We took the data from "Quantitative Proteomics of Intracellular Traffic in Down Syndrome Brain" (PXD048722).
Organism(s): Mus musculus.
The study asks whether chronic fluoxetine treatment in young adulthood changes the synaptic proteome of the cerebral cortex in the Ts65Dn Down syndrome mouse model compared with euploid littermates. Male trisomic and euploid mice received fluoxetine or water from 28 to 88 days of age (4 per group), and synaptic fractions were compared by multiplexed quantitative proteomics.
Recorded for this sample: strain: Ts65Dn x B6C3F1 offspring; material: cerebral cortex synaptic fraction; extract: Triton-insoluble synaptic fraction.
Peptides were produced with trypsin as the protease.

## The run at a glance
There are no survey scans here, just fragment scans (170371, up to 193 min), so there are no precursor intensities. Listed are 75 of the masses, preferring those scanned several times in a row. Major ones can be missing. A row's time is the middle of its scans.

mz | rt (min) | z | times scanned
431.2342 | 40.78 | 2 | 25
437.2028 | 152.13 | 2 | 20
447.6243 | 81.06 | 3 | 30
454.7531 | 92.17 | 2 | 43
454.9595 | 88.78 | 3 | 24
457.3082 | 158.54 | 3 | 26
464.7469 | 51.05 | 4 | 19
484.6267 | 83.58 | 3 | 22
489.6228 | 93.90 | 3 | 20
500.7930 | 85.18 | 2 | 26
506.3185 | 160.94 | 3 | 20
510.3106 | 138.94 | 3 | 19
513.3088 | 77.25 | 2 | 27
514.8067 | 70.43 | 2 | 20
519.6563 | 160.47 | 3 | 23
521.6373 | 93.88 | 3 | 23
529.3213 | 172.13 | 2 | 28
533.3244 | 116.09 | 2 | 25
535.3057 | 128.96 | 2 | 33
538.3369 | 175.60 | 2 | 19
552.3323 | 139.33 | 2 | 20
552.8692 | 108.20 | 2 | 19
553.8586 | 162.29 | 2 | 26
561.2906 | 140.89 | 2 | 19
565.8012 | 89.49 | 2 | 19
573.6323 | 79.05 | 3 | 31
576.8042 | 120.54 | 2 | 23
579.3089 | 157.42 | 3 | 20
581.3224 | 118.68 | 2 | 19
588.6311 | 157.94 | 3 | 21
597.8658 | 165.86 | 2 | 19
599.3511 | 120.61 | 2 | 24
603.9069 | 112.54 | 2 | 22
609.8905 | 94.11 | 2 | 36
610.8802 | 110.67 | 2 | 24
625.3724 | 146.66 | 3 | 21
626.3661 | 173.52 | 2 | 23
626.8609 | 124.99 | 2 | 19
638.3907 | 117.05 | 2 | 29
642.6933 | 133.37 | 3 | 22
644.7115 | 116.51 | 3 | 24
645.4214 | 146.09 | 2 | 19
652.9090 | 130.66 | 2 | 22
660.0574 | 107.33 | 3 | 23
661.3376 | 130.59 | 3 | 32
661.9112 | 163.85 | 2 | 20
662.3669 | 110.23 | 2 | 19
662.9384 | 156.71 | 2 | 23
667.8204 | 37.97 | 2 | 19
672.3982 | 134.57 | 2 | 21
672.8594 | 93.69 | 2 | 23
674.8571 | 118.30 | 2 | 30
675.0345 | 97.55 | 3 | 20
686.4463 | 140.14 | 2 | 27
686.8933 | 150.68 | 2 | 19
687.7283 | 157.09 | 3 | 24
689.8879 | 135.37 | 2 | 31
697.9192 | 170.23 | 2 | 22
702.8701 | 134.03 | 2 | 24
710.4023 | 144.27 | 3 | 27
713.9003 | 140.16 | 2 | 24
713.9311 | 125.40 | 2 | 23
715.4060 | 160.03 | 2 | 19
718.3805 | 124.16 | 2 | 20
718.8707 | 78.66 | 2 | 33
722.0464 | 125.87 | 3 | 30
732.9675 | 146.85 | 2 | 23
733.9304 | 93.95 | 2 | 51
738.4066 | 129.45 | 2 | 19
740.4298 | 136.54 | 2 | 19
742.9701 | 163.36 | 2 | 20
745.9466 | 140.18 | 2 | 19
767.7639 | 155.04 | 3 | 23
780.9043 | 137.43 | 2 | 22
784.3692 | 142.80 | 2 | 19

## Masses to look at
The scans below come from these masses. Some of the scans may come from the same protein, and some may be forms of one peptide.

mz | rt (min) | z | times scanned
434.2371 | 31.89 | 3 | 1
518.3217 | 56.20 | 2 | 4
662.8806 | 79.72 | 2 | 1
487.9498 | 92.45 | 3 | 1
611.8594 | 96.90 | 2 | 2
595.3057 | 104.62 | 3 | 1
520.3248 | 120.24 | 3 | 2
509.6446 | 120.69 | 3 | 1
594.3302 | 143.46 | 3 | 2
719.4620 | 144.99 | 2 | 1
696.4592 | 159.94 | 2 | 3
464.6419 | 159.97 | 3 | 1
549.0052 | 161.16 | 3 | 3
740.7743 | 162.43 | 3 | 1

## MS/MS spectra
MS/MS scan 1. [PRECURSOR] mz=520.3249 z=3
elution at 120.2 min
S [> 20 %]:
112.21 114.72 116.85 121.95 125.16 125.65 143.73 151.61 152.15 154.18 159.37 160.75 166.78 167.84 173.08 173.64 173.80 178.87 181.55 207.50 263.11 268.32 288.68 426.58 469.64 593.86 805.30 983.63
Ion assignments: none
Leading candidate: unidentified

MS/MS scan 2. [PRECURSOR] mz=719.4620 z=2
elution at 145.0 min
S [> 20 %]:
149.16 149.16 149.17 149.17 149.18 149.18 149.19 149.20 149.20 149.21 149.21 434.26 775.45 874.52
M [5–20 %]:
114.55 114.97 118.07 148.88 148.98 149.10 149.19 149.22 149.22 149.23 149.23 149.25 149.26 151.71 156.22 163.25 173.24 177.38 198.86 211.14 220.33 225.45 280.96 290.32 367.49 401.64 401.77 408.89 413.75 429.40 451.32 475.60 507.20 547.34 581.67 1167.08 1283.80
Ion assignments:
| m/z | ion |
|---|---|
| 451.32 | y1 +K(tmtpro) |
| 434.26 | b1 +(tmtpro)-E |
| 547.34 | b2 +L |
| 775.45 | b4 +VE |
| 874.52 | b5 +V |
Leading candidate: (tmtpro)-ELVEVIK(tmtpro), probability 0.60; else (tmtpro)-ELVEVLK(tmtpro), probability 0.30
These differ only by I and L, which have the same mass.

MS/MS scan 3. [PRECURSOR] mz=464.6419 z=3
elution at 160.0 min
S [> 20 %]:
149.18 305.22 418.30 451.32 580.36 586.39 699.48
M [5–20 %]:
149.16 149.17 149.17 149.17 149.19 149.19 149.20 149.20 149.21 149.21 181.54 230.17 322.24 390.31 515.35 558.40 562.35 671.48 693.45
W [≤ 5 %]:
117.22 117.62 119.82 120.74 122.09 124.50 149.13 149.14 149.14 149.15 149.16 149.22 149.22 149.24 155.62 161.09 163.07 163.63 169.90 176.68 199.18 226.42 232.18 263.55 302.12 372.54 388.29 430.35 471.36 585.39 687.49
Ion assignments:
| m/z | ion |
|---|---|
| 451.32 | y1 +K(tmtpro) |
| 580.36 | y2 +E |
| 693.45 | y3 +L |
| 418.30 | b1 +(tmtpro)-L |
| 515.35 | b2 +P |
| 586.39 | b3 +A |
| 699.48 | b4 +L |
| 562.35 | y2-H2O |
| 390.31 | a1 |
| 558.40 | a3 |
| 671.48 | a4 |
| 305.22 | whole tag |
Leading candidate: (tmtpro)-LPALLEK(tmtpro), probability 0.95

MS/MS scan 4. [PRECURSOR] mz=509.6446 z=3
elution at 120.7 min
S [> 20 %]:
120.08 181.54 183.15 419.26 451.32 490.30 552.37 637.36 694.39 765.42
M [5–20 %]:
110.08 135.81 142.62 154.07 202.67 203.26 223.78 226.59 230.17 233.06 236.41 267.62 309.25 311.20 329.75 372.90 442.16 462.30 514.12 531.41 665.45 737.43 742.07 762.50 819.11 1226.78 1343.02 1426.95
Ion assignments:
| m/z | ion |
|---|---|
| 451.32 | y1 +K(tmtpro) |
| 552.37 | y2 +T |
| 665.45 | y3 +L |
| 762.50 | y4 +P |
| 419.26 | b1 +(tmtpro)-N |
| 490.30 | b2 +A |
| 637.36 | b3 +F |
| 694.39 | b4 +G |
| 765.42 | b5 +A |
| 462.30 | a2 |
| 737.43 | a5 |
| 120.08 | immonium F |
Leading candidate: (tmtpro)-NAFGAPLTK(tmtpro), probability 0.99

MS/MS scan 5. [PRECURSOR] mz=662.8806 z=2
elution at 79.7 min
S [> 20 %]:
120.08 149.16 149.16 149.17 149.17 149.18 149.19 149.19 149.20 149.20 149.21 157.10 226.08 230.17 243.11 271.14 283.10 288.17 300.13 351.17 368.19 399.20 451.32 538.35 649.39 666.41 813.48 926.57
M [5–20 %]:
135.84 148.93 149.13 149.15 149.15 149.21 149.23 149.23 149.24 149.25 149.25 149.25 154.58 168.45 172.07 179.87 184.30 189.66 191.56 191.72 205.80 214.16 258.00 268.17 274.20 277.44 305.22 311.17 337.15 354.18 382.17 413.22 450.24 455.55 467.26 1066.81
Ion assignments:
| m/z | ion |
|---|---|
| 451.32 | y1 +K(tmtpro) |
| 538.35 | y2 +S |
| 666.41 | y3 +Q |
| 813.48 | y4 +F |
| 926.57 | y5 +I |
| 157.10 | b2 +VG |
| 271.14 | b3 +N |
| 399.20 | b4 +Q |
| 649.39 | y3-NH3 |
| 382.17 | b4-NH3 |
| 300.13 | int GNQ |
| 413.22 | int GNQI |
| 120.08 | immonium F |
| 305.22 | whole tag |
Leading candidate: VGNQIFQSK(tmtpro), probability 0.99

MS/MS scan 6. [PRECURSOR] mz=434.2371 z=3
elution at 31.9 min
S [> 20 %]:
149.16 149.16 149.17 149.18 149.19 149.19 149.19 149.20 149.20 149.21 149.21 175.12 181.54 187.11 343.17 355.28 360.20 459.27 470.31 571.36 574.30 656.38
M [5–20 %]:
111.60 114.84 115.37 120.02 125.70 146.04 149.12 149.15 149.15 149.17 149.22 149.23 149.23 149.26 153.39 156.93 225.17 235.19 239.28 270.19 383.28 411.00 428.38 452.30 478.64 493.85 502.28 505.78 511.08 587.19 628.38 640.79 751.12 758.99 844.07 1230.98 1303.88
Ion assignments:
| m/z | ion |
|---|---|
| 175.12 | y1 +R |
| 360.20 | y3 +NA |
| 459.27 | y4 +V |
| 574.30 | y5 +D |
| 270.19 | b2 +RL |
| 383.28 | b3 +L |
| 470.31 | b4 +S |
| 656.38 | b6 +EG |
| 343.17 | y3-NH3 |
| 452.30 | b4-H2O |
| 355.28 | a3 |
| 628.38 | a6 |
Leading candidate: RLLSEGADVNAR, probability 0.99

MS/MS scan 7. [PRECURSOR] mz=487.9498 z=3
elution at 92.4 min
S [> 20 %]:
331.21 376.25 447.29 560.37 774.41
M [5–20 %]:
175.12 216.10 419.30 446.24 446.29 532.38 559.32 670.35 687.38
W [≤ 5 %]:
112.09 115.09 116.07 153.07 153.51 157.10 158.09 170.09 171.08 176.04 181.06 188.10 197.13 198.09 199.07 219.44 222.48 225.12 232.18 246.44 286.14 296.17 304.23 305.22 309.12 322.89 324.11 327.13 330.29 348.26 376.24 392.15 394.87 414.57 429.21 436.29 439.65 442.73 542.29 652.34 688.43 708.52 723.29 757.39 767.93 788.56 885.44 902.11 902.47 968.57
Ion assignments:
| m/z | ion |
|---|---|
| 175.12 | y1 +R |
| 331.21 | y3 +GV |
| 446.24 | y4 +D |
| 559.32 | y5 +L |
| 687.38 | y6 +Q |
| 774.41 | y7 +S |
| 902.47 | y8 +Q |
| 376.25 | b1 +(tmtpro)-A |
| 447.29 | b2 +A |
| 560.37 | b3 +I |
| 688.43 | b4 +Q |
| 158.09 | y1-NH3 |
| 429.21 | y4-NH3 |
| 542.29 | y5-NH3 |
| 670.35 | y6-NH3 |
| 757.39 | y7-NH3 |
| 885.44 | y8-NH3 |
| 442.73 | y8-H2O^2 |
| 348.26 | a1 |
| 419.30 | a2 |
| 532.38 | a3 |
| 157.10 | int GV |
| 188.10 | int QS-CO |
| 198.09 | int QS-H2O |
| 216.10 | int QS |
| 286.14 | int LDG |
| 112.09 | immonium R-NH3 |
| 305.22 | whole tag |
Leading candidate: (tmtpro)-AAIQSQLDGVR, probability 0.99

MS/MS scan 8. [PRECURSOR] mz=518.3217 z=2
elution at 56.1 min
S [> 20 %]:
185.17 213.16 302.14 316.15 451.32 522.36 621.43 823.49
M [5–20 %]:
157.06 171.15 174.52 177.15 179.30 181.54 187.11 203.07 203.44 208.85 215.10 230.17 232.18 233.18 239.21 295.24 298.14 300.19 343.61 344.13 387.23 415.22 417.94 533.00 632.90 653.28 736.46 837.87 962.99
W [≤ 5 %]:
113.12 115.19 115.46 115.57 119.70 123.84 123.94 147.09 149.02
Ion assignments:
| m/z | ion |
|---|---|
| 451.32 | y1 +K(tmtpro) |
| 522.36 | y2 +A |
| 621.43 | y3 +V |
| 736.46 | y4 +D |
| 823.49 | y5 +S |
| 213.16 | b2 +VL |
| 300.19 | b3 +S |
| 415.22 | b4 +D |
| 185.17 | a2 |
| 387.23 | a4 |
| 187.11 | int DV-CO |
| 203.07 | int SD |
| 215.10 | int DV |
| 298.14 | int LSD-H2O |
| 302.14 | int SDV |
| 316.15 | int LSD |
Leading candidate: VLSDVAK(tmtpro), probability 0.98

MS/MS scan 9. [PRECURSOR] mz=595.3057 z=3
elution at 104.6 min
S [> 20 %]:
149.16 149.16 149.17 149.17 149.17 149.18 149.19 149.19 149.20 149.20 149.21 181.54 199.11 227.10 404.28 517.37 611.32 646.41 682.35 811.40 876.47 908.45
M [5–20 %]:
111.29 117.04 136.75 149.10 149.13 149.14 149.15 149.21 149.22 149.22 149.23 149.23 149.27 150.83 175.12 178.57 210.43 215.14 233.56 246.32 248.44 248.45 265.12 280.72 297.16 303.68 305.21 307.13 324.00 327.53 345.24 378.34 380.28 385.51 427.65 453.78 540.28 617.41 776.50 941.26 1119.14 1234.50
Ion assignments:
| m/z | ion |
|---|---|
| 175.12 | y1 +R |
| 540.28 | y4 +YTT |
| 611.32 | y5 +A |
| 682.35 | y6 +A |
| 811.40 | y7 +E |
| 908.45 | y8 +P |
| 404.28 | b1 +(tmtpro)-V |
| 517.37 | b2 +L |
| 646.41 | b3 +E |
| 876.47 | b5 +DD |
| 297.16 | y5-H2O^2 |
| 305.21 | whole tag |
Leading candidate: (tmtpro)-VLEDDPEAAYTTR, probability 0.99

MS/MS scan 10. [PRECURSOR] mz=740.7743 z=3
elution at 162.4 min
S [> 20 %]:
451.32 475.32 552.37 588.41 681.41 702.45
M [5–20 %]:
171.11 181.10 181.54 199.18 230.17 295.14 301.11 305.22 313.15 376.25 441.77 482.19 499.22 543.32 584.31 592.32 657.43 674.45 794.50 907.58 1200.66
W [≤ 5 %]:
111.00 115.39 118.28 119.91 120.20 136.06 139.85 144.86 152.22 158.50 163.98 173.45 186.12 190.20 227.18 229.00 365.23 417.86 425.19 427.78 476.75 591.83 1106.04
Ion assignments:
| m/z | ion |
|---|---|
| 451.32 | y1 +K(tmtpro) |
| 552.37 | y2 +T |
| 681.41 | y3 +E |
| 794.50 | y4 +I |
| 907.58 | y5 +L |
| 376.25 | b1 +(tmtpro)-A |
| 475.32 | b2 +V |
| 588.41 | b3 +L |
| 702.45 | b4 +N |
| 1200.66 | b9 |
| 674.45 | a4 |
| 199.18 | int IL-CO |
| 227.18 | int IL |
| 295.14 | int NPT-H2O |
| 301.11 | int NAD |
| 313.15 | int NPT |
| 499.22 | int PTNAD |
| 305.22 | whole tag |
Leading candidate: (tmtpro)-AVLNPTNADILIETK(tmtpro), probability 0.99

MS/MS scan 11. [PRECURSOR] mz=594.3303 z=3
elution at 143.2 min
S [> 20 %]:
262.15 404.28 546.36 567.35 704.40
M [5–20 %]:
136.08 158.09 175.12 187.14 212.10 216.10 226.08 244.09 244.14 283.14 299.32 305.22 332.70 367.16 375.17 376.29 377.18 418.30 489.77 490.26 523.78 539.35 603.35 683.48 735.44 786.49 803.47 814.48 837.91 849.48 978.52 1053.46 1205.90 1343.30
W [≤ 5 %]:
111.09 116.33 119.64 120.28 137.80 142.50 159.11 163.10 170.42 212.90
Ion assignments:
| m/z | ion |
|---|---|
| 175.12 | y1 +R |
| 262.15 | y2 +S |
| 377.18 | y3 +D |
| 490.26 | y4 +L |
| 603.35 | y5 +L |
| 704.40 | y6 +T |
| 803.47 | y7 +V |
| 523.78 | y9^2 +NE |
| 404.28 | b1 +(tmtpro)-V |
| 567.35 | b2 +Y |
| 735.44 | b4 +PA |
| 849.48 | b5 +N |
| 978.52 | b6 +E |
| 158.09 | y1-NH3 |
| 244.14 | y2-H2O |
| 376.29 | a1 |
| 539.35 | a2 |
| 216.10 | int NE-CO |
| 226.08 | int NE-H2O |
| 244.09 | int NE |
| 283.14 | int PAN |
| 136.08 | immonium Y |
| 305.22 | whole tag |
Leading candidate: (tmtpro)-VYPANEVTLLDSR, probability 0.99

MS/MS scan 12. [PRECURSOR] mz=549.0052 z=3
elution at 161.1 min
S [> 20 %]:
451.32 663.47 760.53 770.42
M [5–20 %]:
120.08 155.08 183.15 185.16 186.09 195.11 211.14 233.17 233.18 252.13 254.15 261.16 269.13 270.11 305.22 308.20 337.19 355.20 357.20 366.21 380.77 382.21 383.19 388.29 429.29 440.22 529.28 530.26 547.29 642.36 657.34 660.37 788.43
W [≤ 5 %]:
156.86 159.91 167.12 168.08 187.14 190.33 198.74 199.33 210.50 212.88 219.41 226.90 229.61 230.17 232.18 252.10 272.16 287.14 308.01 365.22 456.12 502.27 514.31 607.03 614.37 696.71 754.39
Ion assignments:
| m/z | ion |
|---|---|
| 451.32 | y1 +K(tmtpro) |
| 663.47 | y3 +LV |
| 760.53 | y4 +P |
| 380.77 | y4^2 |
| 429.29 | y5^2 +P |
| 186.09 | b2 +QG |
| 287.14 | b3 +T |
| 547.29 | b5 +IF |
| 660.37 | b6 +L |
| 788.43 | b8 +AG |
| 168.08 | b2-H2O |
| 269.13 | b3-H2O |
| 270.11 | b3-NH3 |
| 382.21 | b4-H2O |
| 383.19 | b4-NH3 |
| 529.28 | b5-H2O |
| 530.26 | b5-NH3 |
| 642.36 | b6-H2O |
| 770.42 | b8-H2O |
| 155.08 | int GP |
| 167.12 | int PP-CO |
| 183.15 | int PL-CO |
| 195.11 | int PP |
| 211.14 | int PL |
| 233.17 | int IF-CO |
| 252.13 | int GPP |
| 254.15 | int GTI-H2O |
| 261.16 | int IF |
| 272.16 | int GTI |
| 308.20 | int PPL |
| 365.22 | int GPPL |
| 120.08 | immonium F |
| 305.22 | whole tag |
Leading candidate: QGTIFLAGPPLVK(tmtpro), probability 0.99

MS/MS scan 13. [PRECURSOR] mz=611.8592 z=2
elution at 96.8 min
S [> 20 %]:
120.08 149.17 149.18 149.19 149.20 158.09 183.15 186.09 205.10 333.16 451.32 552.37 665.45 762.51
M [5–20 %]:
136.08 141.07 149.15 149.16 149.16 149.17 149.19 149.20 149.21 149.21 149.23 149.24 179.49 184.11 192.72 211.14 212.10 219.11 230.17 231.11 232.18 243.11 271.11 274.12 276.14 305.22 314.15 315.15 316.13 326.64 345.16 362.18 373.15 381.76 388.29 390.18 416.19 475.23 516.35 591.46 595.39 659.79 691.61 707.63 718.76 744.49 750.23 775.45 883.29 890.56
Against scan 4, the neutral mass is about 304.21 Da lighter. Recurring here: scan 4's y1, y2, y3 and y4. Moved by the same mass: scan 4's b2 to 186.09, b3 to 333.16, b4 to 390.18.
Ion assignments:
| m/z | ion |
|---|---|
| 451.32 | y1 +K(tmtpro) |
| 552.37 | y2 +T |
| 665.45 | y3 +L |
| 762.51 | y4 +P |
| 381.76 | y4^2 |
| 890.56 | y6 +GA |
| 186.09 | b2 +NA |
| 333.16 | b3 +F |
| 390.18 | b4 +G |
| 744.49 | y4-H2O |
| 315.15 | b3-H2O |
| 316.13 | b3-NH3 |
| 373.15 | b4-NH3 |
| 158.09 | a2 |
| 362.18 | a4 |
| 183.15 | int PL-CO |
| 205.10 | int FG |
| 211.14 | int PL |
| 219.11 | int AF |
| 276.14 | int AFG |
| 120.08 | immonium F |
| 305.22 | whole tag |
Leading candidate: NAFGAPLTK(tmtpro), probability 0.99

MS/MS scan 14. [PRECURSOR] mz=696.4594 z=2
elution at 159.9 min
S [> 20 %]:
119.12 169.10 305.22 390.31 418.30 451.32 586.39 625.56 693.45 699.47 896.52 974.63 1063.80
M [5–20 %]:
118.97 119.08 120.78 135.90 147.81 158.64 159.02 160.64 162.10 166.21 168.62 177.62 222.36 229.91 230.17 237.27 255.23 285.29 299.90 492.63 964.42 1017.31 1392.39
Same neutral mass as scan 3, at another charge and at about the same time. The peaks in common include that scan's b1, b3, b4, y1 and y3.
Ion assignments:
| m/z | ion |
|---|---|
| 451.32 | y1 +K(tmtpro) |
| 693.45 | y3 +LE |
| 974.63 | y6 +PAL |
| 418.30 | b1 +(tmtpro)-L |
| 586.39 | b3 +PA |
| 699.47 | b4 +L |
| 390.31 | a1 |
| 305.22 | whole tag |
Leading candidate: (tmtpro)-LPALLEK(tmtpro), probability 0.70

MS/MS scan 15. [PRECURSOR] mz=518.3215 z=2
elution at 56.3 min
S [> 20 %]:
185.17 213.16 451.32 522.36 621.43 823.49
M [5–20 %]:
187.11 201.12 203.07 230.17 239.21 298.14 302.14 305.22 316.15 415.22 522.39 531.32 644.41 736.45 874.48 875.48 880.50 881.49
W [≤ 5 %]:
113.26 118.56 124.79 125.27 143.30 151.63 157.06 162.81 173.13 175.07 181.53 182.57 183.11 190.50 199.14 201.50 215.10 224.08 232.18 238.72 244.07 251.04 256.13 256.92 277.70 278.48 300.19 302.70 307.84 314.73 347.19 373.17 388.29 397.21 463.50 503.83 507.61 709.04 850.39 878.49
Same precursor as scan 8 and at about the same time. Recurring here: scan 8's b2, b3, b4, y1, y2, y3, y4 and y5.
Ion assignments:
| m/z | ion |
|---|---|
| 451.32 | y1 +K(tmtpro) |
| 522.36 | y2 +A |
| 621.43 | y3 +V |
| 736.45 | y4 +D |
| 823.49 | y5 +S |
| 213.16 | b2 +VL |
| 300.19 | b3 +S |
| 415.22 | b4 +D |
| 397.21 | b4-H2O |
| 185.17 | a2 |
| 173.13 | int LS-CO |
| 175.07 | int SD-CO |
| 183.11 | int LS-H2O |
| 187.11 | int DV-CO |
| 201.12 | int LS |
| 203.07 | int SD |
| 215.10 | int DV |
| 298.14 | int LSD-H2O |
| 302.14 | int SDV |
| 316.15 | int LSD |
| 373.17 | int SDVA |
| 305.22 | whole tag |
Leading candidate: VLSDVAK(tmtpro), probability 0.95

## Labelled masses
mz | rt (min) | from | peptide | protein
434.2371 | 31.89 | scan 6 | RLLSEGADVNAR | Clpb
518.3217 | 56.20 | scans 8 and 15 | VLSDVAK(tmtpro) | Itpr1
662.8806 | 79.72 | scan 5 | VGNQIFQSK(tmtpro) | Esyt2
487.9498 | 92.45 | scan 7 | (tmtpro)-AAIQSQLDGVR | Exoc3
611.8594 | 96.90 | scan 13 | NAFGAPLTK(tmtpro) | Acads
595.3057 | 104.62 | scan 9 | (tmtpro)-VLEDDPEAAYTTR | Epha4 (or a close relative)
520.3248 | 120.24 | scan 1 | unlabelled | -
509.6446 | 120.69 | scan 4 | (tmtpro)-NAFGAPLTK(tmtpro) | Acads
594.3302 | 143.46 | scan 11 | (tmtpro)-VYPANEVTLLDSR | Epha4
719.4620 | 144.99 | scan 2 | (tmtpro)-ELVEVIK(tmtpro) (I or L uncertain) | Itpr1 (or a close relative)
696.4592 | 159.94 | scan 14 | (tmtpro)-LPALLEK(tmtpro) (uncertain) | Itpr1 (or a close relative), if the peptide is right
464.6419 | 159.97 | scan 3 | (tmtpro)-LPALLEK(tmtpro) | Itpr1 (or a close relative)
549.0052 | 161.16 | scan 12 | QGTIFLAGPPLVK(tmtpro) | Mccc2
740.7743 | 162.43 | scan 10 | (tmtpro)-AVLNPTNADILIETK(tmtpro) | Itpr1

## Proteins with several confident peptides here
- Scans 2, 3, 8, 10 and 15: 4 peptides of Inositol 1,4,5-trisphosphate-gated calcium channel ITPR1 (Itpr1, P11881). These scans cover residues 138-144, 655-669, 1538-1544 and 2119-2125 of its 2749 residues. 2 of the peptides could also come from a close relative. Scan 14 may belong here too.
- Scans 9 and 11: 2 peptides of Ephrin type-A receptor 4 (Epha4, Q03137). These scans cover residues 25-37 and 770-782 of its 986 residues. 1 of the peptides could also come from a close relative.